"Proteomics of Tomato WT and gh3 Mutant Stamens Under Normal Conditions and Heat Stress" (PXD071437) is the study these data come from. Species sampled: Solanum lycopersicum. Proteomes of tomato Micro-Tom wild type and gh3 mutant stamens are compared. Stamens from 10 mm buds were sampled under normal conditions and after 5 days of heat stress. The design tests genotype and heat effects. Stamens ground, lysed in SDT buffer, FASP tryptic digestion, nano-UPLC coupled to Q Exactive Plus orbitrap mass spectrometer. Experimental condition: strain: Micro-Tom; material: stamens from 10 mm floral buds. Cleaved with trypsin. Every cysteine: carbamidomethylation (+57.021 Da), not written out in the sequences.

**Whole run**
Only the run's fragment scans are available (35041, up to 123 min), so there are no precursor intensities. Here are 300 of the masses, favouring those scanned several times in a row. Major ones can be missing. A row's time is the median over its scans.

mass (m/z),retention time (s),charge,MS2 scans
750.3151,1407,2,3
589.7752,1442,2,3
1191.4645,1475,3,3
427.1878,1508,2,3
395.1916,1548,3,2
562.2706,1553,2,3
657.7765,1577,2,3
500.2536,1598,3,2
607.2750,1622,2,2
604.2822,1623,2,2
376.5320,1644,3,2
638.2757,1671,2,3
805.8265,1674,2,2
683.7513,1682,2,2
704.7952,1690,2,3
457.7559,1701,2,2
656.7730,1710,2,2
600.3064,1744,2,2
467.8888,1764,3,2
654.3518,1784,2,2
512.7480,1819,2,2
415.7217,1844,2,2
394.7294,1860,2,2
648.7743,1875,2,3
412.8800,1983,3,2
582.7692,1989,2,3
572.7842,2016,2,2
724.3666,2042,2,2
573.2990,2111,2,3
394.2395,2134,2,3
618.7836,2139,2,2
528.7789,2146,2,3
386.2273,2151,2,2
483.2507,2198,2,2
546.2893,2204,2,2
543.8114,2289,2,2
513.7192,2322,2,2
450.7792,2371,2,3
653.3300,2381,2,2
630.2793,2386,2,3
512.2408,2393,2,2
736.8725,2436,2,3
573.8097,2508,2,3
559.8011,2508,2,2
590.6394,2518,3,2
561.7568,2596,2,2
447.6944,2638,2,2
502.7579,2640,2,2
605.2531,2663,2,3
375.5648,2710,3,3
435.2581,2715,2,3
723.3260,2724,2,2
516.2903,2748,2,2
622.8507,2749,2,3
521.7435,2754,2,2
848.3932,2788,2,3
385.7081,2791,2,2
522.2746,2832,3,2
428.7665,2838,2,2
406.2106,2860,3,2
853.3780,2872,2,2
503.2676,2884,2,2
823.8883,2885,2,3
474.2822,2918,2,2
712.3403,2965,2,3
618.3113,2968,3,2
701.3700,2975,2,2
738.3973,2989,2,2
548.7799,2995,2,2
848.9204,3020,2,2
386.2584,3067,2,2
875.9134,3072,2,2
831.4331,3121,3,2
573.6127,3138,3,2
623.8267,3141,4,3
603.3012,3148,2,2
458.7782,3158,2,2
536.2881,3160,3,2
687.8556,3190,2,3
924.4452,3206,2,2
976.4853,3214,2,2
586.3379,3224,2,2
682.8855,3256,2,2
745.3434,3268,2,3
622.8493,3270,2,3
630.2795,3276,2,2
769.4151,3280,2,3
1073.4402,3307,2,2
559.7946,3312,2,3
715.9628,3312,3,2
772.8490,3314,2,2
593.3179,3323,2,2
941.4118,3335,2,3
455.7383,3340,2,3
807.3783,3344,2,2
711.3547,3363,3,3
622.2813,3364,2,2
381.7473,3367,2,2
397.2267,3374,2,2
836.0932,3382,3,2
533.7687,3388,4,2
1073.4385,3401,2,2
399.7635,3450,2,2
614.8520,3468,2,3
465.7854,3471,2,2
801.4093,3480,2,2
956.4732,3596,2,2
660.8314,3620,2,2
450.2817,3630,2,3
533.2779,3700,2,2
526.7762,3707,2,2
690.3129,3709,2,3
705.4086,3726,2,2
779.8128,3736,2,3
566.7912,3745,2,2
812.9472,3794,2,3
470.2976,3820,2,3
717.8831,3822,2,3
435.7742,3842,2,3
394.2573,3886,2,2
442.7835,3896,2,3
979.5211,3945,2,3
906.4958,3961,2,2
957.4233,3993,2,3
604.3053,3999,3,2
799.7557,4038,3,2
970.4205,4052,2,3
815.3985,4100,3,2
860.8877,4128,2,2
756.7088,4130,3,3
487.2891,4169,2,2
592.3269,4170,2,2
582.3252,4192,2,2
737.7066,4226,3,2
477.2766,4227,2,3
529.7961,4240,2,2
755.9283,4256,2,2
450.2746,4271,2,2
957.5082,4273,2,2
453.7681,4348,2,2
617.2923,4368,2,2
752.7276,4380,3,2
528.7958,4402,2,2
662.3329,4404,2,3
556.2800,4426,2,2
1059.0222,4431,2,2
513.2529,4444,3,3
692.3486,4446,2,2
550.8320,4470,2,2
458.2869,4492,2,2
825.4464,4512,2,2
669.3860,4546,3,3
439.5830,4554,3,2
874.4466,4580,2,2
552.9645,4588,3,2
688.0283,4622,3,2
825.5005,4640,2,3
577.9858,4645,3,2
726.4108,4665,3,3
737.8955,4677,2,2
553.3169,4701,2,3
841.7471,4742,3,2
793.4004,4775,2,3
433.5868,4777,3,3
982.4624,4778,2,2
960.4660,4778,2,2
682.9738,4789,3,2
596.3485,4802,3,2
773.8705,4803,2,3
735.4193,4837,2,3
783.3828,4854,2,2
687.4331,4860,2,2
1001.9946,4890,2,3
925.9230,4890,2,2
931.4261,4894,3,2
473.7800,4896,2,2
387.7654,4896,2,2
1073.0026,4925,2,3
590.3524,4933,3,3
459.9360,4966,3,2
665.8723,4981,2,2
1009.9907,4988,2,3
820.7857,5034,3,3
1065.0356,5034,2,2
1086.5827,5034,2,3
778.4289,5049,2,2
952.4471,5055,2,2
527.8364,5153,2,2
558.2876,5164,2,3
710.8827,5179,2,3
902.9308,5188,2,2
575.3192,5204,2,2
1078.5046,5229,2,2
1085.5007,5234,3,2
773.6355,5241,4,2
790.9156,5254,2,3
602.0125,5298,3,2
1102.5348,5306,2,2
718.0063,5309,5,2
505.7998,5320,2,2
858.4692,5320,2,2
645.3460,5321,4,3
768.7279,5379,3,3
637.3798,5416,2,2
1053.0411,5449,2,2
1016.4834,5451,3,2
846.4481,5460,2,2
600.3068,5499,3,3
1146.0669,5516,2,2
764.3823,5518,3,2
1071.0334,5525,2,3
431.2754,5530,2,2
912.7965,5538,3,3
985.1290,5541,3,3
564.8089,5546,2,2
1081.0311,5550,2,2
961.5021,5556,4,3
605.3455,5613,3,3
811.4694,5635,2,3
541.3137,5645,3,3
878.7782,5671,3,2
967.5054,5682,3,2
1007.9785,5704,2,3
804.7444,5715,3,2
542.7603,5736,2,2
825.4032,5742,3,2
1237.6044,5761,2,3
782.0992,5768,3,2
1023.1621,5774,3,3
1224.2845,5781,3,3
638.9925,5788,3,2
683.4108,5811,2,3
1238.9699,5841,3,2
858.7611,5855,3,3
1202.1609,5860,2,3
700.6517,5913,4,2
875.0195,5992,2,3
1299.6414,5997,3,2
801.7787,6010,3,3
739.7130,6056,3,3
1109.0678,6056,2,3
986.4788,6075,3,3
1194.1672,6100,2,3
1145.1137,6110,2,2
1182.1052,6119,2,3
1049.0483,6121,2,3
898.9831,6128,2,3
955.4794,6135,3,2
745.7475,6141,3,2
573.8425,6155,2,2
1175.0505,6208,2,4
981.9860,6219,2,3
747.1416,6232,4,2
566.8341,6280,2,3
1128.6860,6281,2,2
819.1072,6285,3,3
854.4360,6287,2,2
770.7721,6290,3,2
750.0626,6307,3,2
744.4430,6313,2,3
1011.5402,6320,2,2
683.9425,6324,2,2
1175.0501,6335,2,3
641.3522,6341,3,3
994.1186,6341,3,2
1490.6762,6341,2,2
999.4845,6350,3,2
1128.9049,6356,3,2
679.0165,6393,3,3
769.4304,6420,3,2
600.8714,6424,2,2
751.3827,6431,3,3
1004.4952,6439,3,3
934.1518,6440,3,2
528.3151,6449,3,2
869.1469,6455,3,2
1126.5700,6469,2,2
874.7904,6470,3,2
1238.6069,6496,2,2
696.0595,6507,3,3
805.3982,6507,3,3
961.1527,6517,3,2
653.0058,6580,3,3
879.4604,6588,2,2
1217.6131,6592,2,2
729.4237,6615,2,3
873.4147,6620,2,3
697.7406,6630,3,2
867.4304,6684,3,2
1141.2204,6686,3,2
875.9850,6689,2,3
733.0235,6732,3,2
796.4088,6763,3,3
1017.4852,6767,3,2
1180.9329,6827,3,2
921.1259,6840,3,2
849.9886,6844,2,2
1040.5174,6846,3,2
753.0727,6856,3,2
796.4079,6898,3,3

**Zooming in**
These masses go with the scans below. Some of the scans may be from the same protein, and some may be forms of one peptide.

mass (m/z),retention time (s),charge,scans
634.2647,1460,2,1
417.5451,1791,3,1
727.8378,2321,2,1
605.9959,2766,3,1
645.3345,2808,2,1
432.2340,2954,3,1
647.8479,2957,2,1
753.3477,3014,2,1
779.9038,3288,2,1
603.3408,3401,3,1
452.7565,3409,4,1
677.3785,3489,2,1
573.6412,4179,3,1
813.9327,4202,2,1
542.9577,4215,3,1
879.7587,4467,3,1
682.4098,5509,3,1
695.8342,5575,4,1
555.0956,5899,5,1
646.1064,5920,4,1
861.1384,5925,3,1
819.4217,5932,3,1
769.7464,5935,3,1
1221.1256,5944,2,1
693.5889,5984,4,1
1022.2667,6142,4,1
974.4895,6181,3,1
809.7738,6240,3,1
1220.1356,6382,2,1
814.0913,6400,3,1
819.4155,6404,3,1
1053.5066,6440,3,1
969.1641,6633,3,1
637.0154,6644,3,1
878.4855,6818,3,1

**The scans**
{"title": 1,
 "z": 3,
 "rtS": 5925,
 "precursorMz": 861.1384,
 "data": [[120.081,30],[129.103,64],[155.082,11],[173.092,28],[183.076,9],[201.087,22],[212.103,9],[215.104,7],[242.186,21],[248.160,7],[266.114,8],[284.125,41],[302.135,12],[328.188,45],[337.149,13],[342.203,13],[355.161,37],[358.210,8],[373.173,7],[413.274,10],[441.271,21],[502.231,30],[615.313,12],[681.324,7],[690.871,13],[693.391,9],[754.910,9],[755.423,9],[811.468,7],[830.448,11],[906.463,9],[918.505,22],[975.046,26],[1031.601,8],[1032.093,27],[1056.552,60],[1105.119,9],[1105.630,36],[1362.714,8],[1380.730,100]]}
Peak annotations:
248.160,y2 +TK
693.391,y6
830.448,y7 +H
1056.552,y9 +PE
1380.730,y12 +PNL
690.871,y12++
754.910,y13++ +K
811.468,y14++ +L
918.505,y16++ +DV
975.046,y17++ +L
1031.601,y18++ +L
1105.119,y19++ +F
201.087,b2 +EA
302.135,b3 +T
373.173,b4 +A
129.103,y1-H2O
358.210,y3-H2O
1362.714,y12-H2O
183.076,b2-H2O
284.125,b3-H2O
355.161,b4-H2O
502.231,b5-H2O
615.313,b6-H2O
173.092,a2
212.103,internal-PN
215.104,internal-DV
242.186,internal-LK
328.188,internal-LDV
342.203,internal-LLD
441.271,internal-LLDV
120.081,immonium F
Sequence: EATAFLLDVLKPNLPEHGFLQTK
Confidence in the match: 0.99

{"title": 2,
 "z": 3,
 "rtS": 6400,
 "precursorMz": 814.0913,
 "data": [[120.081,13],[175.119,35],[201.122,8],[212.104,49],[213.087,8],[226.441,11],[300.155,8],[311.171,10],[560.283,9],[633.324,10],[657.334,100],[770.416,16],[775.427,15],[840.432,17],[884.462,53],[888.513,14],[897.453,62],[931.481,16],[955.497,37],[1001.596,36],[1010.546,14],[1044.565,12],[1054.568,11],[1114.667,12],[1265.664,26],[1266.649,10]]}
Peak annotations:
175.119,y1 +R
560.283,y5
657.334,y6 +P
770.416,y7 +L
884.462,y8 +N
955.497,y9 +A
1054.568,y10 +V
1265.664,y12 +PN
300.155,b3 +LGE
931.481,b8
1044.565,b9 +L
212.104,internal-PN
311.171,internal-PNV
120.081,immonium F
Sequence: LGEIEEFILMPNVANLPNVGDR
Confidence in the match: 0.99

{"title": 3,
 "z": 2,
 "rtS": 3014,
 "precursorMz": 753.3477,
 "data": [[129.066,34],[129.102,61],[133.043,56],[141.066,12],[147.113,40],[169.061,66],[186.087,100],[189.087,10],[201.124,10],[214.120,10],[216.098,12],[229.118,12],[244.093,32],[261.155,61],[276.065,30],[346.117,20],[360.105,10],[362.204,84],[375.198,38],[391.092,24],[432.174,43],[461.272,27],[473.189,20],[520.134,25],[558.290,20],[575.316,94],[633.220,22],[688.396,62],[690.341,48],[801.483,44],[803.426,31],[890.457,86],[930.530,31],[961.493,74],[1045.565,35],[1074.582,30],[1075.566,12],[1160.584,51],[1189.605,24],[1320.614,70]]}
Peak annotations:
147.113,y1 +K
261.155,y2 +N
362.204,y3 +T
461.272,y4 +V
575.316,y5 +N
688.396,y6 +I
801.483,y7 +L
930.530,y8 +E
1045.565,y9 +D
1160.584,y10 +D
1320.614,y11 +C
186.087,b2 +GQ
346.117,b3 +C
129.102,y1-H2O
558.290,y5-NH3
169.061,b2-NH3
201.124,internal-VT
214.120,internal-NV
216.098,internal-TN
276.065,internal-CD
360.105,internal-DDE
391.092,internal-CDD
473.189,internal-DDEL
520.134,internal-CDDE
133.043,immonium C(cam)
Sequence: GQCDDELINVTNK
Confidence in the match: 0.99

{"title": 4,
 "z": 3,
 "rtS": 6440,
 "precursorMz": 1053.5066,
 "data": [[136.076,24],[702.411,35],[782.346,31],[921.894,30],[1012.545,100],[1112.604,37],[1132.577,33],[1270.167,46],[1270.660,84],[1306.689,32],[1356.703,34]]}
Peak annotations:
702.411,y6
1012.545,y8 +YF
1270.660,y22++
1356.703,y24++ +TA
782.346,b15++
136.076,immonium Y
Sequence: DAMETASQ[Deamidated]SGDRELAEELLVYFIEQGKK
Confidence in the match: 0.40
Close rivals: DAMETASQSGDRELAEELLVYFIEQ[Deamidated]GKK, probability 0.05; something else, probability 0.55
The doubt is over which residue is modified.

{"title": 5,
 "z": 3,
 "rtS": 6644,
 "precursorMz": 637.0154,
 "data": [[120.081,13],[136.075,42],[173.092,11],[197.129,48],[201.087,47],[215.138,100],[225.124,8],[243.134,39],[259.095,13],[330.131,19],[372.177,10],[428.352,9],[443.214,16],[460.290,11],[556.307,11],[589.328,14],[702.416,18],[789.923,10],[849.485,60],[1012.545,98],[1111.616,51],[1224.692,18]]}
Peak annotations:
460.290,y4
589.328,y5 +E
702.416,y6 +I
849.485,y7 +F
1012.545,y8 +Y
1111.616,y9 +V
556.307,y9++
1224.692,y10 +L
243.134,b2 +EL
443.214,b4 +AE
789.923,y13-NH3++
225.124,b2-H2O
215.138,a2
173.092,internal-AE-CO
201.087,internal-AE
259.095,internal-EE
330.131,internal-AEE
372.177,internal-EEL
120.081,immonium F
136.075,immonium Y
Sequence: ELAEELLVYFIEQGKK
Confidence in the match: 0.99

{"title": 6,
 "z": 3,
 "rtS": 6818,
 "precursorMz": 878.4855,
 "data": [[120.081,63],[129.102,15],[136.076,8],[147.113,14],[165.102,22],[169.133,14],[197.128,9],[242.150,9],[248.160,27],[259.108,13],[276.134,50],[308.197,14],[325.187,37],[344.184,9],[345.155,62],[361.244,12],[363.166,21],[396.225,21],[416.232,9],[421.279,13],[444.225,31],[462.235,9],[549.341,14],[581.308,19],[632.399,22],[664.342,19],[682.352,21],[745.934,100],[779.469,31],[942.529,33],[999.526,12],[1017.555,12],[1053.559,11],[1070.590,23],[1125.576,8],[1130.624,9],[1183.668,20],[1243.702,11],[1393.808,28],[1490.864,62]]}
Peak annotations:
147.113,y1 +K
248.160,y2 +T
361.244,y3 +L
632.399,y6 +GTL
779.469,y7 +F
942.529,y8 +Y
1070.590,y9 +Q
1183.668,y10 +L
1393.808,y12 +PL
1490.864,y13 +P
745.934,y13++
276.134,b2 +FQ
363.166,b3 +S
462.235,b4 +V
129.102,y1-H2O
1053.559,y9-NH3
259.108,b2-NH3
345.155,b3-H2O
444.225,b4-H2O
1125.576,b11-H2O
169.133,internal-VP-CO
197.128,internal-VP
242.150,internal-LQ
308.197,internal-PPL
325.187,internal-PVQ
396.225,internal-PVQA
421.279,internal-PPLL
549.341,internal-PPLLQ
581.308,internal-PVQAGQ
120.081,immonium F
136.076,immonium Y
Sequence: FQSVPVQAGQTPPLLQYFGTLLTK
Confidence in the match: 0.99

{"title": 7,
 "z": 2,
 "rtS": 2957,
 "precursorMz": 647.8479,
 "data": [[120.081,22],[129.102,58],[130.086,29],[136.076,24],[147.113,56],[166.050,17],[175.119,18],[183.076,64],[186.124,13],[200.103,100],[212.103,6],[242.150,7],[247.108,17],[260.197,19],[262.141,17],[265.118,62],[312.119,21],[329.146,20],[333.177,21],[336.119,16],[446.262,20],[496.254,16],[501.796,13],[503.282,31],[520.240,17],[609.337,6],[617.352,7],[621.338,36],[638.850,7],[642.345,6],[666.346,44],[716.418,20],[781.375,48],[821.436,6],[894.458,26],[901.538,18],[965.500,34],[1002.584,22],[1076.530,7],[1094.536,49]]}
Peak annotations:
147.113,y1 +K
260.197,y2 +I
617.352,y5 +DEL
716.418,y6 +V
901.538,y8 +GK
1002.584,y9 +T
501.796,y9++
129.102,y1-H2O
130.086,y1-NH3
265.118,a2
136.076,immonium Y
Sequence: EYTGKVDELIK
Confidence in the match: 0.99
Further peaks fit a co-eluting peptide: AQEAIDYGLADK, 2+, precursor 647.32. Ions: b2 200.103, y2 262.141, b3 329.146, y3 333.177, y4 446.262, y5 503.282, y6 666.346, y7 781.375, y8 894.458, y9 965.500, y10 1094.536

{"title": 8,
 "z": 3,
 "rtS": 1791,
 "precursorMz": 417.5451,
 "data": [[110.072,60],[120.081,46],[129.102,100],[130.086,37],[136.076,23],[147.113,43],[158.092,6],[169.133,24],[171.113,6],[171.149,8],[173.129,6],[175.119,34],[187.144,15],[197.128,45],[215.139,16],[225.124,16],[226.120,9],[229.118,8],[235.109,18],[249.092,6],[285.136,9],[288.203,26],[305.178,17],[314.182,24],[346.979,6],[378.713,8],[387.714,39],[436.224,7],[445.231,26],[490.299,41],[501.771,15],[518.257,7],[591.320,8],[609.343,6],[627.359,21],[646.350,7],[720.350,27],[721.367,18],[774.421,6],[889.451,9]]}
Peak annotations:
147.113,y1 +K
490.299,y4 +TNK
627.359,y5 +H
314.182,y5++
774.421,y6 +F
387.714,y6++
889.451,y7 +D
445.231,y7++
501.771,y8++ +L
249.092,b2 +M[Oxidation]T
129.102,y1-H2O
130.086,y1-NH3
609.343,y5-H2O
305.178,y5-H2O++
378.713,y6-H2O++
436.224,y7-H2O++
187.144,internal-TL-CO
197.128,internal-TL-H2O
215.139,internal-TL
229.118,internal-LD
285.136,internal-FH
110.072,immonium H
120.081,immonium F
Sequence: M[Oxidation]TLDFHTNKK
Confidence in the match: 0.99

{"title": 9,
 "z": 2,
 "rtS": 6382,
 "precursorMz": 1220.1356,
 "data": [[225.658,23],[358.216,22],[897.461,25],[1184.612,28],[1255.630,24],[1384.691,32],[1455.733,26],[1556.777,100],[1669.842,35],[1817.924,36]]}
Peak annotations:
897.461,y8
1255.630,y12
1384.691,y13 +E
1455.733,y14 +A
1556.777,y15 +T
1669.842,y16 +L
1184.612,b11
358.216,internal-PIF
Sequence: ISPDPIFLTAEASSIGGFYAINR
Confidence in the match: 0.90

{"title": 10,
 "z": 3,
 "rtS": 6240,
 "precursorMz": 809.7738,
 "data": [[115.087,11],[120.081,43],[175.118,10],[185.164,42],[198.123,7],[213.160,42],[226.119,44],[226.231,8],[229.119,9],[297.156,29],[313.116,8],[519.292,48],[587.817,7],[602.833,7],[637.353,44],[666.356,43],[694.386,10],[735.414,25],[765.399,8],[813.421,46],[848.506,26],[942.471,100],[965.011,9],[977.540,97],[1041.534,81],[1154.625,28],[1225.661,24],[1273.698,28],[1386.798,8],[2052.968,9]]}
Peak annotations:
175.118,y1 +R
519.292,y5
666.356,y6 +F
813.421,y7 +F
942.471,y8 +E
1041.534,y9 +V
1154.625,y10 +L
1225.661,y11 +A
213.160,b2 +VI
735.414,b7
848.506,b8 +I
977.540,b9 +E
1273.698,b12 +PQA
637.353,b12++
1386.798,b13 +L
185.164,a2
198.123,internal-PQ-CO
226.119,internal-PQ
229.119,internal-VE
297.156,internal-PQA
120.081,immonium F
Sequence: VIVNTHAIEPQALVEFFGTVSR
Confidence in the match: 0.99

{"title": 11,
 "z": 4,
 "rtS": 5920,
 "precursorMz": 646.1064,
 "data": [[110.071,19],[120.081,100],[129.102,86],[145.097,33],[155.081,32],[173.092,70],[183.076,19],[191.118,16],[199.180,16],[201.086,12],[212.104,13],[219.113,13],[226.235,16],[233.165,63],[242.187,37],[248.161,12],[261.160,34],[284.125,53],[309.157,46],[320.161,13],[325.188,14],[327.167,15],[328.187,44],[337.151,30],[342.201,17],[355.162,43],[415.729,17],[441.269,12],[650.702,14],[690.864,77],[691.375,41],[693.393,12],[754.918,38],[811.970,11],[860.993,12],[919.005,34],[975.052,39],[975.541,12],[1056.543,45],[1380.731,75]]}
Same neutral mass as scan 1, in a different charge state and at about the same time. The peaks in common include scan 1's b2, y2, y6, y9, y12, y12++, y13++ and y17++.
Peak annotations:
248.161,y2 +TK
693.393,y6
415.729,y7++ +H
1056.543,y9 +PE
1380.731,y12 +PNL
690.864,y12++
754.918,y13++ +K
860.993,y15++ +VL
975.052,y17++ +LD
201.086,b2 +EA
811.970,b15++
129.102,y1-H2O
183.076,b2-H2O
284.125,b3-H2O
355.162,b4-H2O
173.092,a2
191.118,internal-AF-CO
212.104,internal-PN
219.113,internal-AF
233.165,internal-FL-CO
242.187,internal-LK
261.160,internal-FL
320.161,internal-TAF
325.188,internal-PNL
328.187,internal-LDV
342.201,internal-LLD
441.269,internal-LLDV
110.071,immonium H
120.081,immonium F
Sequence: EATAFLLDVLKPNLPEHGFLQTK
Confidence in the match: 0.90

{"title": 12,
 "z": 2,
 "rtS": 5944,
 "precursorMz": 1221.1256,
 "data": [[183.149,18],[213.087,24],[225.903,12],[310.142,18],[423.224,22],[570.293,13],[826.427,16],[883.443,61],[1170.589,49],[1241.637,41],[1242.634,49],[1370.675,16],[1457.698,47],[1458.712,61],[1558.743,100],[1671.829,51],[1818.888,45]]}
Peak annotations:
826.427,y7
883.443,y8 +G
1170.589,y11 +SSI
1241.637,y12 +A
1370.675,y13 +E
1457.698,y14 +S
1558.743,y15 +T
1671.829,y16 +L
1818.888,y17 +F
213.087,internal-PD
310.142,internal-PDP
423.224,internal-PDPI
570.293,internal-PDPIF
1242.634,y12 isotope
1458.712,y14 isotope
Sequence: ISPDPIFLTSEASSIGGFYAVNR
Confidence in the match: 0.90

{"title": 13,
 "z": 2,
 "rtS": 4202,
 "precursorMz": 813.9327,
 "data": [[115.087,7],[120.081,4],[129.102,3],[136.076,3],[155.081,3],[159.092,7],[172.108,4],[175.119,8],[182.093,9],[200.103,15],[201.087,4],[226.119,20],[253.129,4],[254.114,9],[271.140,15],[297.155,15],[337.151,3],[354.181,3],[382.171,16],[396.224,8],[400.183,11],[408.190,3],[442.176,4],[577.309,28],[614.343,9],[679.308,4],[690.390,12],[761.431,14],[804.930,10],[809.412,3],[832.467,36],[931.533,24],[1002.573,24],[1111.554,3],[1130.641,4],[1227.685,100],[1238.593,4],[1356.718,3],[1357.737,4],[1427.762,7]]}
Peak annotations:
175.119,y1 +R
577.309,y5
690.390,y6 +L
761.431,y7 +A
832.467,y8 +A
931.533,y9 +V
1002.573,y10 +A
1130.641,y11 +Q
1227.685,y12 +P
614.343,y12++
1356.718,y13 +E
1427.762,y14 +A
200.103,b2 +QA
271.140,b3 +A
400.183,b4 +E
182.093,b2-H2O
253.129,b3-H2O
254.114,b3-NH3
382.171,b4-H2O
679.308,b7-NH3
172.108,a2
804.930,precursor-H2O++
201.087,internal-AE
226.119,internal-PQ
297.155,internal-PQA
396.224,internal-PQAV
120.081,immonium F
Sequence: QAAEPQAVAALPTFGR
Confidence in the match: 0.99

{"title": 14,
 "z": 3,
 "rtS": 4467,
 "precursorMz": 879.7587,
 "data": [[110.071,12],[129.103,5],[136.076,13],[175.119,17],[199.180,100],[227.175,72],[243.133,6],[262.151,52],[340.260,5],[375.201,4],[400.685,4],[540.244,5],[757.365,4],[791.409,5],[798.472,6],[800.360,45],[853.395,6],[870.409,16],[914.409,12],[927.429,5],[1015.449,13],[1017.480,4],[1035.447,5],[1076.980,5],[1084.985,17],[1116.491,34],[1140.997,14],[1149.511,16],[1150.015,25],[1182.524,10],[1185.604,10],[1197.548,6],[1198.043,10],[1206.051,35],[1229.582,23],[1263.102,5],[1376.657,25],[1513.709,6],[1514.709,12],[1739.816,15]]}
Peak annotations:
175.119,y1 +R
262.151,y2 +S
540.244,y4 +YD
800.360,y6 +PY
400.685,y6++
914.409,y7 +N
1015.449,y8 +T
1116.491,y9 +T
1229.582,y10 +L
1376.657,y11 +F
1513.709,y12 +H
757.365,y12++
1739.816,y14 +PE
870.409,y14++
927.429,y15++ +N
1084.985,y18++ +SNN
1149.511,y19++ +E
1206.051,y20++ +I
227.175,b2 +II
340.260,b3 +I
1140.997,y19-NH3++
1197.548,y20-NH3++
199.180,a2
243.133,internal-IE
110.071,immonium H
136.076,immonium Y
1150.015,y19++ isotope
1198.043,y20-NH3++ isotope
Sequence: IIIESNNNPEHFLTTNPYYDSR
Confidence in the match: 0.99

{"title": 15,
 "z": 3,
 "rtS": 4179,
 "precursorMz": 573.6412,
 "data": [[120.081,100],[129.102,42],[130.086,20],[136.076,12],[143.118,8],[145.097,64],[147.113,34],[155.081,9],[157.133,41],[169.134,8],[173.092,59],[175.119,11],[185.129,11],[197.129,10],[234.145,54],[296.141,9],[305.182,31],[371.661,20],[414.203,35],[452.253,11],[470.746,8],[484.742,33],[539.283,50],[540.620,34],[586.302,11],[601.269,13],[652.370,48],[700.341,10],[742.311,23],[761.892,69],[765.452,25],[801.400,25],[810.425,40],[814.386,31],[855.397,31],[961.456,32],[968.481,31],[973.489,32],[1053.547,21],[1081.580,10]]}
Peak annotations:
147.113,y1 +K
234.145,y2 +S
305.182,y3 +A
452.253,y4 +F
539.283,y5 +S
652.370,y6 +I
765.452,y7 +L
761.892,y14++
810.425,y15++ +P
540.620,y15+++
197.129,b2 +VP
129.102,y1-H2O
130.086,y1-NH3
169.134,a2
155.081,internal-PG
120.081,immonium F
Sequence: VPGNDRDSILISFASK
Confidence in the match: 0.99
Further peaks fit a co-eluting peptide: ALFNNFTYR, 2+, precursor 573.29. Ions: y1 175.119, b2 185.129, y4 586.302, y5 700.341, y6 814.386, y7 961.456

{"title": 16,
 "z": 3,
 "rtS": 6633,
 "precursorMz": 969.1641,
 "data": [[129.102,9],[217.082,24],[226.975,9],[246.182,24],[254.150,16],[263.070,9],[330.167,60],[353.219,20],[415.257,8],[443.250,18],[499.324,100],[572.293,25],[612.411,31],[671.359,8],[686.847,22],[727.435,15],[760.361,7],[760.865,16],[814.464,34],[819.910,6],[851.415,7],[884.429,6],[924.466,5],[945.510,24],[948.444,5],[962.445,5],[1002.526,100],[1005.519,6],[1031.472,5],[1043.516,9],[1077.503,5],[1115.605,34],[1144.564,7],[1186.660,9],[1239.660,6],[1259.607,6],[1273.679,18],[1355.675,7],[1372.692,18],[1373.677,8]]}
Peak annotations:
246.182,y2 +VK
499.324,y5 +PGV
612.411,y6 +L
727.435,y7 +D
814.464,y8 +S
945.510,y9 +M
1002.526,y10 +G
1115.605,y11 +L
1186.660,y12 +A
1273.679,y13 +S
217.082,b2 +TD
330.167,b3 +L
443.250,b4 +I
572.293,b5 +E
671.359,b6 +V
1043.516,b9 +DKE
1144.564,b10 +T
1372.692,b12 +LD
686.847,b12++
760.361,b13++ +M[Oxidation]
129.102,y1-H2O
1239.660,b11-H2O
1355.675,b12-NH3
851.415,b15-H2O++
415.257,a4
254.150,internal-PGV
263.070,internal-DM[Oxidation]
353.219,internal-PGVV
Sequence: TDLIEVDKETLDM[Oxidation]LSALGMSDLPGVVK
Confidence in the match: 0.99

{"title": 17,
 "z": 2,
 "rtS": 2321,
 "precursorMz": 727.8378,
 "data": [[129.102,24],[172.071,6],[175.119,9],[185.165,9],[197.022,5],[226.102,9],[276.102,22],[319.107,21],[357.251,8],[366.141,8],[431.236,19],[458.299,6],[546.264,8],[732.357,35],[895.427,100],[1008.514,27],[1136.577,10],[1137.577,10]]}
Peak annotations:
175.119,y1 +R
431.236,y3 +QQ
546.264,y4 +D
732.357,y6 +SV
895.427,y7 +Y
1008.514,y8 +L
1136.577,y9 +Q
172.071,b2 +GN
319.107,b3 +M[Oxidation]
276.102,internal-M[Oxidation]Q
1137.577,y9 isotope
Sequence: GNM[Oxidation]QLYSVDQQR
Confidence in the match: 0.99

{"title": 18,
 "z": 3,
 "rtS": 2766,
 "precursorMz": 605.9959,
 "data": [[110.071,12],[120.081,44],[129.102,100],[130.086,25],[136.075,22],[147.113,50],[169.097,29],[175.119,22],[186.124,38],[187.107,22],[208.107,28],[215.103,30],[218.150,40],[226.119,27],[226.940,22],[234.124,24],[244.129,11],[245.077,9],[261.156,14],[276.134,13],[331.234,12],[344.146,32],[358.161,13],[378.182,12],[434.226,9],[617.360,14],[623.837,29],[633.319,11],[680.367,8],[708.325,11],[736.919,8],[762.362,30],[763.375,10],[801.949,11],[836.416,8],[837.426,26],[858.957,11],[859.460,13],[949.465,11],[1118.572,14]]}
Peak annotations:
147.113,y1 +K
218.150,y2 +A
434.226,y4 +SE
633.319,y6 +AQ
762.362,y7 +E
1118.572,y10 +DKI
623.837,y11++ +K
736.919,y13++ +LI
858.957,y15++ +DE
215.103,b2 +VD
344.146,b3 +E
129.102,y1-H2O
130.086,y1-NH3
187.107,a2
358.161,internal-DEL
859.460,y15++ isotope
Sequence: VDELIKDKIEAQSEAK
Confidence in the match: 0.99

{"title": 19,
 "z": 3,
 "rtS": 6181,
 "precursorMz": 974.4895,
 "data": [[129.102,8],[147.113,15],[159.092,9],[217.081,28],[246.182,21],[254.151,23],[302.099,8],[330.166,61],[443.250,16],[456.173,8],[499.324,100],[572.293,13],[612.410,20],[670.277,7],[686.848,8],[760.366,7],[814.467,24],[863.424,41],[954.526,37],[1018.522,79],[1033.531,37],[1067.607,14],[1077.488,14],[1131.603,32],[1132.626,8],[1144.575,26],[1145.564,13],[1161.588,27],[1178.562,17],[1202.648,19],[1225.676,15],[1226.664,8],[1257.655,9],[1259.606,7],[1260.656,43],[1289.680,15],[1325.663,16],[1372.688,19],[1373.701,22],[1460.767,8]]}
Relative to scan 16, the neutral mass is about 15.98 Da heavier. The peaks in common include scan 16's b10, b12, b12++, b13++, y2, y5, y6 and y8. Shifted by that mass: that scan's y10 to 1018.522, y11 to 1131.603, y12 to 1202.648, y13 to 1289.680.
Peak annotations:
147.113,y1 +K
246.182,y2 +V
499.324,y5 +PGV
612.410,y6 +L
814.467,y8 +SD
1018.522,y10 +GM[Oxidation]
1131.603,y11 +L
1202.648,y12 +A
1289.680,y13 +S
217.081,b2 +TD
330.166,b3 +L
443.250,b4 +I
572.293,b5 +E
1144.575,b10
1257.655,b11 +L
1372.688,b12 +D
686.848,b12++
760.366,b13++ +M[Oxidation]
129.102,y1-H2O
954.526,y10-CH4SO
1067.607,y11-CH4SO
1225.676,y13-CH4SO
254.151,internal-PGV
1373.701,b12 isotope
Sequence: TDLIEVDKETLDM[Oxidation]LSALGM[Oxidation]SDLPGVVK
Confidence in the match: 0.90

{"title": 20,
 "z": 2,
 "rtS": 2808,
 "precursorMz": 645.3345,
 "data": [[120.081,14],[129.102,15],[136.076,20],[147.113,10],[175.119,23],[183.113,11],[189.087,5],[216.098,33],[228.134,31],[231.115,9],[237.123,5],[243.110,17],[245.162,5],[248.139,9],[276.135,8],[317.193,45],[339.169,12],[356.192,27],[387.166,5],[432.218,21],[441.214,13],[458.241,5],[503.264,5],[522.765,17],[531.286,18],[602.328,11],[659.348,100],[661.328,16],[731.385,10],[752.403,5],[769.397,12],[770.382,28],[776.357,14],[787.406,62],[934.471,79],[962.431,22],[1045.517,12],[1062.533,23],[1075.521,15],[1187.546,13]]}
Peak annotations:
175.119,y1 +R
317.193,y3 +AA
432.218,y4 +D
531.286,y5 +V
602.328,y6 +A
659.348,y7 +G
787.406,y8 +Q
934.471,y9 +F
1062.533,y10 +Q
228.134,b2 +LN
356.192,b3 +Q
503.264,b4 +F
769.397,y8-H2O
770.382,y8-NH3
1045.517,y10-NH3
522.765,y10-H2O++
339.169,b3-NH3
243.110,internal-NQ
248.139,internal-QF-CO
276.135,internal-QF
120.081,immonium F
Sequence: LNQFQGAVDAAR
Confidence in the match: 0.99

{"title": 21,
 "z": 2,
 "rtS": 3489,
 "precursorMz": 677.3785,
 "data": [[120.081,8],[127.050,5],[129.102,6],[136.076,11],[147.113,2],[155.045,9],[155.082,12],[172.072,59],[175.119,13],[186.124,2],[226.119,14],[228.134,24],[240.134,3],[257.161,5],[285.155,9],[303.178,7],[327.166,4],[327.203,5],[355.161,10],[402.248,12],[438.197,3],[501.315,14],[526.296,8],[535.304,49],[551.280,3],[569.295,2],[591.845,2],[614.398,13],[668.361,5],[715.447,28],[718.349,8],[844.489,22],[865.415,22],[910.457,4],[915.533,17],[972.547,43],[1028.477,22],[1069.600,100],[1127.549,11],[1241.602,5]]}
Peak annotations:
175.119,y1 +R
303.178,y2 +Q
402.248,y3 +V
501.315,y4 +V
614.398,y5 +L
715.447,y6 +T
844.489,y7 +E
915.533,y8 +A
972.547,y9 +G
1069.600,y10 +P
535.304,y10++
591.845,y11++ +L
172.072,b2 +GN
285.155,b3 +L
526.296,y10-H2O++
155.045,b2-NH3
257.161,a3
155.082,internal-PG
226.119,internal-PGA
228.134,internal-NL
327.203,internal-VVQ
355.161,internal-PGAE
569.295,internal-PGAETL
Sequence: GNLPGAETLVVQR
Confidence in the match: 0.99

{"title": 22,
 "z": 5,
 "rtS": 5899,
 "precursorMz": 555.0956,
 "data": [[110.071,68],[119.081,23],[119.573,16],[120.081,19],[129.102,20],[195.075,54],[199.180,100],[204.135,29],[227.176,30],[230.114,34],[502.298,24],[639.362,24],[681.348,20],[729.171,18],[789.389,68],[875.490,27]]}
Peak annotations:
204.135,y2 +GK
502.298,y5 +NAL
639.362,y6 +H
875.490,y8 +HV
681.348,y13++
789.389,y15++ +SE
227.176,b2 +LL
129.102,y1-H2O
199.180,a2
230.114,internal-TQ
110.071,immonium H
120.081,immonium F
Sequence: LLTQFLEHLVSEGSQDVHVHNALGK
Confidence in the match: 0.90

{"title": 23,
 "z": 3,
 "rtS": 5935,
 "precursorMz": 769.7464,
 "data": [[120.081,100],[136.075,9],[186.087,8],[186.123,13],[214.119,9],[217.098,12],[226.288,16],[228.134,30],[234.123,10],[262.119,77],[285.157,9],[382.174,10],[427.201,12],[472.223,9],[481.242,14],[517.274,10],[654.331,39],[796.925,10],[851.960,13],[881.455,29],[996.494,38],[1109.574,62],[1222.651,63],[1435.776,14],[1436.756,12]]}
Peak annotations:
517.274,y4
654.331,y5 +H
881.455,y7 +NI
996.494,y8 +D
1109.574,y9 +L
1222.651,y10 +L
1435.776,y12 +NV
262.119,b2 +FN
851.960,y15-NH3++
472.223,b4-NH3
234.123,a2
186.087,internal-QG
186.123,internal-NV-CO
214.119,internal-NV
228.134,internal-NL
285.157,internal-VQG
120.081,immonium F
Sequence: FNLNVQGVNVLLDNIHDINR
Confidence in the match: 0.90

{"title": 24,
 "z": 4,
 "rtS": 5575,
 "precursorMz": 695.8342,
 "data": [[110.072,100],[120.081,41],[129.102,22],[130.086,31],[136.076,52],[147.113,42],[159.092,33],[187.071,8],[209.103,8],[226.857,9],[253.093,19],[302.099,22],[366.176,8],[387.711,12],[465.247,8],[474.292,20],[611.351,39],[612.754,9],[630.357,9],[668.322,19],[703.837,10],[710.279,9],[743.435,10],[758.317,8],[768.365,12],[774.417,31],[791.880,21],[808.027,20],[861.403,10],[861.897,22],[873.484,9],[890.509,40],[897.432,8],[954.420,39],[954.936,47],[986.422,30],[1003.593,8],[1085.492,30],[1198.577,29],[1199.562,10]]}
Peak annotations:
147.113,y1 +K
474.292,y4 +DLV
611.351,y5 +H
774.417,y6 +Y
387.711,y6++
873.484,y7 +V
791.880,y14++
187.071,b2 +AD
302.099,b3 +D
758.317,b7
986.422,b9 +LD
1085.492,b10 +V
1198.577,b11 +I
668.322,b12++ +H
703.837,b13++ +A
861.403,b16++ +AED
954.420,b18++ +AD
808.027,b22+++
129.102,y1-H2O
130.086,y1-NH3
209.103,internal-HA
253.093,internal-HD
366.176,internal-HDL
465.247,internal-DVIH
110.072,immonium H
120.081,immonium F
136.076,immonium Y
Sequence: ADDATHFLDVIHAAEDADVYHDLVK
Confidence in the match: 0.99

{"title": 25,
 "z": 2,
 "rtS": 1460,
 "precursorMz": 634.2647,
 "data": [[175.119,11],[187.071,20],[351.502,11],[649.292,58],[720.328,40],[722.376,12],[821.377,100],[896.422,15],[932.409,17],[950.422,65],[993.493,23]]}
Peak annotations:
175.119,y1 +R
649.292,y6
720.328,y7 +A
821.377,y8 +T
950.422,y9 +E
187.071,b2 +DA
932.409,y9-H2O
Sequence: DAMETASQSGDR
Confidence in the match: 0.99

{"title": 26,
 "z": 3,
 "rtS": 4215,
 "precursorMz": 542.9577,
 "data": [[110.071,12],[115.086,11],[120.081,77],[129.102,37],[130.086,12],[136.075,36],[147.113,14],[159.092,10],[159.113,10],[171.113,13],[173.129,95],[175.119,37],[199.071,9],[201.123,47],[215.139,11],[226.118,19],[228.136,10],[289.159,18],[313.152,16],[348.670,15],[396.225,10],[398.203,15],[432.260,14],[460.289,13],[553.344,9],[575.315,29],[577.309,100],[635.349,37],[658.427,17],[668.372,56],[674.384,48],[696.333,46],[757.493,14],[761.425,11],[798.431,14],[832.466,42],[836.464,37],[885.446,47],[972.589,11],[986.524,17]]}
The same neutral mass as scan 13, in a different charge state and at about the same time. Shared peaks include that scan's y1, y5, y7 and y8.
Peak annotations:
175.119,y1 +R
577.309,y5
289.159,y5++
761.425,y7 +AL
832.466,y8 +A
696.333,b7
396.225,internal-PQAV
120.081,immonium F
Sequence: QAAEPQAVAALPTFGR
Confidence in the match: 0.90

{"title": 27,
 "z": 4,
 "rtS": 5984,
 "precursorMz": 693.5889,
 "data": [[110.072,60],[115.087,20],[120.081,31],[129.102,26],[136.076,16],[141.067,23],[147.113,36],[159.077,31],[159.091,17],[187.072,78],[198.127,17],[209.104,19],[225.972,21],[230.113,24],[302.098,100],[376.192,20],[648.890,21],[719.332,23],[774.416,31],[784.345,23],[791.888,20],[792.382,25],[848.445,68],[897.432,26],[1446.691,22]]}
Peak annotations:
147.113,y1 +K
774.416,y6
791.888,y14++
187.072,b2 +AD
302.098,b3 +D
129.102,y1-H2O
159.077,a2
209.104,internal-HA
230.113,internal-TQ
110.072,immonium H
120.081,immonium F
136.076,immonium Y
Sequence: ADDATQFLDVIHAAEDADVYHDLVK
Confidence in the match: 0.60
Close rivals: something else, probability 0.40

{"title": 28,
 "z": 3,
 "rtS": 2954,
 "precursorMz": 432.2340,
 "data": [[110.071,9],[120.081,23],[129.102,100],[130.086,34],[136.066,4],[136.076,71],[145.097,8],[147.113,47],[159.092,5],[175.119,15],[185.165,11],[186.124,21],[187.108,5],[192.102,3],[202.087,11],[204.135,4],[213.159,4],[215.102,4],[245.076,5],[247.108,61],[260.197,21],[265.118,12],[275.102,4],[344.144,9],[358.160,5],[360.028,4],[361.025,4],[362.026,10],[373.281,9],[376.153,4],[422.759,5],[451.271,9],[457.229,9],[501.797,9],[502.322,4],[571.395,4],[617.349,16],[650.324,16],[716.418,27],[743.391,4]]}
The same neutral mass as scan 7, at another charge and at about the same time. Recurring here: that scan's y1, y2, y5, y6 and y9++.
Peak annotations:
147.113,y1 +K
260.197,y2 +I
373.281,y3 +L
502.322,y4 +E
617.349,y5 +D
716.418,y6 +V
422.759,y7++ +K
451.271,y8++ +G
501.797,y9++ +T
129.102,y1-H2O
130.086,y1-NH3
275.102,b2-H2O
376.153,b3-H2O
265.118,a2
186.124,internal-GK
187.108,internal-VD-CO
215.102,internal-VD
245.076,internal-DE
344.144,internal-VDE
358.160,internal-DEL
457.229,internal-VDEL
136.076,immonium Y
Sequence: EYTGKVDELIK
Confidence in the match: 0.99

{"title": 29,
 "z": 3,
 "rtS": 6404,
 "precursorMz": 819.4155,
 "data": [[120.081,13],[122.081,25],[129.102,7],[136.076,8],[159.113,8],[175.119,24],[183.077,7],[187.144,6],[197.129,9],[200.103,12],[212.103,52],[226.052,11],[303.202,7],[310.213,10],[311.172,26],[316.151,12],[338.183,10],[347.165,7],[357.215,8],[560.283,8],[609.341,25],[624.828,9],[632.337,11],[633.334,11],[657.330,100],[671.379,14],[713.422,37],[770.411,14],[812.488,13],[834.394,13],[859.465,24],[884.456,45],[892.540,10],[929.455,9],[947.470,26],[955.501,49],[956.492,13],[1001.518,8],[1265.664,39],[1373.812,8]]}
Peak annotations:
175.119,y1 +R
347.165,y3 +GD
560.283,y5 +NV
657.330,y6 +P
770.411,y7 +L
884.456,y8 +N
955.501,y9 +A
1265.664,y12 +PNV
633.334,y12++
316.151,b3 +LSD
834.394,b7
947.470,b8 +I
624.828,y12-NH3++
929.455,b8-H2O
212.103,internal-PN
311.172,internal-PNV
120.081,immonium F
Sequence: LSDIEEFILMPNVANLPNVGDR
Confidence in the match: 0.90

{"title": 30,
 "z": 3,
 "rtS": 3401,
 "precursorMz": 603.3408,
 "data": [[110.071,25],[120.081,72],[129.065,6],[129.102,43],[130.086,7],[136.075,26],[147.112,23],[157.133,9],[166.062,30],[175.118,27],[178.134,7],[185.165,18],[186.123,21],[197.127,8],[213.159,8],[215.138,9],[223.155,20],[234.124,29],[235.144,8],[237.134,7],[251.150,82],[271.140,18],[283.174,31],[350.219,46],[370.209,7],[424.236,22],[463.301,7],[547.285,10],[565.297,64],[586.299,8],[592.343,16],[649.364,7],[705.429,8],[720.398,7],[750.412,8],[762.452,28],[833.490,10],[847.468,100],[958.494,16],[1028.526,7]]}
Peak annotations:
147.112,y1 +K
565.297,y5
750.412,y7 +GK
847.468,y8 +P
424.236,y8++
251.150,b2 +LH
350.219,b3 +V
463.301,b4 +I
592.343,b5 +E
705.429,b6 +L
762.452,b7 +G
833.490,b8 +A
129.102,y1-H2O
130.086,y1-NH3
547.285,y5-H2O
958.494,y9-NH3
223.155,a2
129.065,internal-GA
185.165,internal-VI-CO
186.123,internal-GK
213.159,internal-VI
237.134,internal-HV
283.174,internal-PGK
370.209,internal-LGAQ
110.071,immonium H
120.081,immonium F
Sequence: LHVIELGAQPGKPSFSK
Confidence in the match: 0.99

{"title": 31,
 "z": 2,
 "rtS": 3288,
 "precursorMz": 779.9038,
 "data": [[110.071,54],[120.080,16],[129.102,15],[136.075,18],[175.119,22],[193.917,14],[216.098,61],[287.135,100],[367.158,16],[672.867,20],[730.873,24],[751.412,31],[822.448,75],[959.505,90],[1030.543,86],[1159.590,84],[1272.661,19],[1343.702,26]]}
Peak annotations:
175.119,y1 +R
751.412,y7
822.448,y8 +A
959.505,y9 +H
1030.543,y10 +A
1159.590,y11 +E
1272.661,y12 +L
1343.702,y13 +A
216.098,b2 +SQ
287.135,b3 +A
110.071,immonium H
120.080,immonium F
Sequence: SQALEAHAASFASIR
Confidence in the match: 0.99

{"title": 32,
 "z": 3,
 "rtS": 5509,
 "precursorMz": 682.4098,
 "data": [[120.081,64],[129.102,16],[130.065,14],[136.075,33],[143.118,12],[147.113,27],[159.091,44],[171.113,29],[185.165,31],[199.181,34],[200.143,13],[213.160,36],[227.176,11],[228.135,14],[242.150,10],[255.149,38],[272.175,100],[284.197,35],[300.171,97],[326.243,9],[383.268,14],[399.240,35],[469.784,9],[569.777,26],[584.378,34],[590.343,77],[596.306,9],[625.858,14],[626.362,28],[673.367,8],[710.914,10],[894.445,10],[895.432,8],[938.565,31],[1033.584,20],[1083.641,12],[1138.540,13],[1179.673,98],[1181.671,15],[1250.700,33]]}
Peak annotations:
147.113,y1 +K
584.378,y5
938.565,y8 +PEK
469.784,y8++
1179.673,y11 +PGS
590.343,y11++
1250.700,y12 +A
625.858,y12++
710.914,y14++ +GI
300.171,b2 +WL
399.240,b3 +V
129.102,y1-H2O
272.175,a2
143.118,internal-IG-CO
171.113,internal-IG
185.165,internal-LV-CO
199.181,internal-LI-CO
213.160,internal-LV
227.176,internal-LI
242.150,internal-QL
284.197,internal-LIG
326.243,internal-LVL
383.268,internal-VLIG
596.306,internal-PGSPEK
159.091,immonium W
Sequence: WLVLIGIAPGSPEKPQLVK
Confidence in the match: 0.90

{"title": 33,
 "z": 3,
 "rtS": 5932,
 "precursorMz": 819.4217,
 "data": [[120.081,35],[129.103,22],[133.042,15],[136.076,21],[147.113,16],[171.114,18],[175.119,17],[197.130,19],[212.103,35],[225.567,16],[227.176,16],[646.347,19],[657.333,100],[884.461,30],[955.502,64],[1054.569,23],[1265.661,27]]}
Relative to scan 2, the neutral mass is about 15.99 Da heavier. Recurring here: scan 2's y1, y6, y8, y9, y10 and y12.
Peak annotations:
175.119,y1 +R
657.333,y6
884.461,y8 +NL
955.502,y9 +A
1054.569,y10 +V
1265.661,y12 +PN
171.114,b2 +LG
212.103,internal-PN
227.176,internal-IL
120.081,immonium F
Sequence: LGEIEEFILM[Oxidation]PNVANLPNVGDR
Confidence in the match: 0.60
Close rivals: LSDIEEFILMPNVANLPNVGDR, probability 0.30
The fragments do not clearly separate these candidates.

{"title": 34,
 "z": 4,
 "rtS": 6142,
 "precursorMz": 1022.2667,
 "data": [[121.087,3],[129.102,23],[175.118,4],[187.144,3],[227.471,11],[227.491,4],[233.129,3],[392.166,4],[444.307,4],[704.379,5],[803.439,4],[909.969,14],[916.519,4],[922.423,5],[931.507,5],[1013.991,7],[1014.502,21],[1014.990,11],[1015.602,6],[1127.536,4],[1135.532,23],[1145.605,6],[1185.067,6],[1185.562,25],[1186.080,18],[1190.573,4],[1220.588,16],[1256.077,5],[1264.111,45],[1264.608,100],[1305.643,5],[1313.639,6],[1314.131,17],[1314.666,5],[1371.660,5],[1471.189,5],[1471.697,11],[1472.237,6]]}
Peak annotations:
175.118,y1 +R
444.307,y3 +RL
1013.991,y16++
1135.532,y18++ +NE
1185.067,y19++ +V
1220.588,y20++ +A
1264.111,y21++ +S
1313.639,y22++ +V
1471.189,y25++ +SNN
1015.602,b9
704.379,y5-H2O
392.166,internal-PYM
1014.502,y16++ isotope
1185.562,y19++ isotope
1264.608,y21++ isotope
1314.131,y22++ isotope
1471.697,y25++ isotope
Sequence: LVKPYMIAVQSNNVSAVNEALNEIYVEEEDYDRLR isolated at M+2
Confidence in the match: 0.85
Close rivals: something else, probability 0.15

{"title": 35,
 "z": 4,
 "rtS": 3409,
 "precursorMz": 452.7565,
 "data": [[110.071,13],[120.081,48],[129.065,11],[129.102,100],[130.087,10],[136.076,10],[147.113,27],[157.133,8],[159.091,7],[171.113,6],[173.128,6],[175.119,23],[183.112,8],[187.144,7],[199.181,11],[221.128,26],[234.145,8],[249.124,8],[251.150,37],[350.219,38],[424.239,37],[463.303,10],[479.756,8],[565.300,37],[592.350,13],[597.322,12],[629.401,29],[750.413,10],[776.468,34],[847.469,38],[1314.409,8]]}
The same neutral mass as scan 30, at another charge and at about the same time. Recurring here: scan 30's b3, b4, b5, y1, y5, y7, y8 and y8++.
Peak annotations:
147.113,y1 +K
234.145,y2 +S
565.300,y5 +PSF
750.413,y7 +GK
847.469,y8 +P
424.239,y8++
251.150,b2 +LH
350.219,b3 +V
463.303,b4 +I
592.350,b5 +E
129.102,y1-H2O
130.087,y1-NH3
479.756,y9-NH3++
129.065,internal-GA
171.113,internal-LG
110.071,immonium H
120.081,immonium F
Sequence: LHVIELGAQPGKPSFSK
Confidence in the match: 0.99

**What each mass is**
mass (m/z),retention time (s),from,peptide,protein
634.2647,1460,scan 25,DAMETASQSGDR,Clathrin heavy chain (A0A3Q7HNN1)
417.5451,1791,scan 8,M[Oxidation]TLDFHTNKK,RPS17
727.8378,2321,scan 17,GNM[Oxidation]QLYSVDQQR,a variant or close relative of Clathrin heavy chain (A0A3Q7HNN1)
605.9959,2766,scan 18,VDELIKDKIEAQSEAK,Clathrin heavy chain (A0A3Q7HNN1)
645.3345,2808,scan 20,LNQFQGAVDAAR,Clathrin heavy chain (A0A3Q7HNN1)
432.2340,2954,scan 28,EYTGKVDELIK,Clathrin heavy chain (A0A3Q7HNN1)
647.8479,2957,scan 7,EYTGKVDELIK,Clathrin heavy chain (A0A3Q7HNN1)
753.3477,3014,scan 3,GQCDDELINVTNK,Clathrin heavy chain (A0A3Q7HNN1)
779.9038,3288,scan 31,SQALEAHAASFASIR,a variant or close relative of Clathrin heavy chain (A0A3Q7HNN1)
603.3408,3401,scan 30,LHVIELGAQPGKPSFSK,a variant or close relative of Clathrin heavy chain (A0A3Q7HNN1)
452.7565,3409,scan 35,LHVIELGAQPGKPSFSK,a variant or close relative of Clathrin heavy chain (A0A3Q7HNN1)
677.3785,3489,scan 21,GNLPGAETLVVQR,a variant or close relative of Clathrin heavy chain (A0A3Q7HNN1)
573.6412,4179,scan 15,VPGNDRDSILISFASK,a variant or close relative of Clathrin heavy chain (A0A3Q7HNN1)
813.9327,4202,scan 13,QAAEPQAVAALPTFGR,a variant or close relative of RPS17
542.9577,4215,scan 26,QAAEPQAVAALPTFGR,a variant or close relative of RPS17
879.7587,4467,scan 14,IIIESNNNPEHFLTTNPYYDSR,a variant or close relative of Clathrin heavy chain (A0A3Q7HNN1)
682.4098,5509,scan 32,WLVLIGIAPGSPEKPQLVK,a variant or close relative of Clathrin heavy chain (A0A3Q7HNN1)
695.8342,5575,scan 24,ADDATHFLDVIHAAEDADVYHDLVK,Clathrin heavy chain (A0A3Q7HNN1)
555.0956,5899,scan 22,LLTQFLEHLVSEGSQDVHVHNALGK,Clathrin heavy chain (A0A3Q7HNN1)
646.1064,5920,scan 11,EATAFLLDVLKPNLPEHGFLQTK,Clathrin heavy chain (A0A3Q7HNN1)
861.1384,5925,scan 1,EATAFLLDVLKPNLPEHGFLQTK,Clathrin heavy chain (A0A3Q7HNN1)
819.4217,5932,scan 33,LGEIEEFILM[Oxidation]PNVANLPNVGDR (uncertain),"a variant or close relative of Clathrin heavy chain (A0A3Q7HNN1), if the peptide is right"
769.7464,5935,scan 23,FNLNVQGVNVLLDNIHDINR,a variant or close relative of Clathrin heavy chain (A0A3Q7HNN1)
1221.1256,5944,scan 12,ISPDPIFLTSEASSIGGFYAVNR,a variant or close relative of Clathrin heavy chain (A0A3Q7HNN1)
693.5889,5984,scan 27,ADDATQFLDVIHAAEDADVYHDLVK (uncertain),"a variant or close relative of Clathrin heavy chain (A0A3Q7HNN1), if the peptide is right"
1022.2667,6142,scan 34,LVKPYMIAVQSNNVSAVNEALNEIYVEEEDYDRLR isolated at M+2,Clathrin heavy chain (A0A3Q7HNN1)
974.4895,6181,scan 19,TDLIEVDKETLDM[Oxidation]LSALGM[Oxidation]SDLPGVVK,RPS17
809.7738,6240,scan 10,VIVNTHAIEPQALVEFFGTVSR,a variant or close relative of Clathrin heavy chain (A0A3Q7HNN1)
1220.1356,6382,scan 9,ISPDPIFLTAEASSIGGFYAINR,Clathrin heavy chain (A0A3Q7HNN1)
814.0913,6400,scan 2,LGEIEEFILMPNVANLPNVGDR,a variant or close relative of Clathrin heavy chain (A0A3Q7HNN1)
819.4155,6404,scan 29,LSDIEEFILMPNVANLPNVGDR,a variant or close relative of Clathrin heavy chain (A0A3Q7HNN1)
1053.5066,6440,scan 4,DAMETASQ[Deamidated]SGDRELAEELLVYFIEQGKK (only a guess),"Clathrin heavy chain (A0A3Q7HNN1), if the peptide is right"
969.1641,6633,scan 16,TDLIEVDKETLDM[Oxidation]LSALGMSDLPGVVK,RPS17
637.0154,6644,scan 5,ELAEELLVYFIEQGKK,Clathrin heavy chain (A0A3Q7HNN1)
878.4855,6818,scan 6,FQSVPVQAGQTPPLLQYFGTLLTK,Clathrin heavy chain (A0A3Q7HNN1)

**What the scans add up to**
- Scans 1, 2, 3, 5, 6, 7, 9, 10, 11, 12, 14, 15, 17, 18, 20, 21, 22, 23, 24, 25, 28, 29, 30, 31, 32, 34 and 35: 24 peptides of Clathrin heavy chain (LOC101250125, A0A3Q7HNN1) or of its close relatives. Scans 4, 27 and 33 may belong here too.
- Scans 8, 13, 16, 19 and 26: 3 peptides of Small ribosomal subunit protein eS17 (RPS17, P49215) or of its close relatives.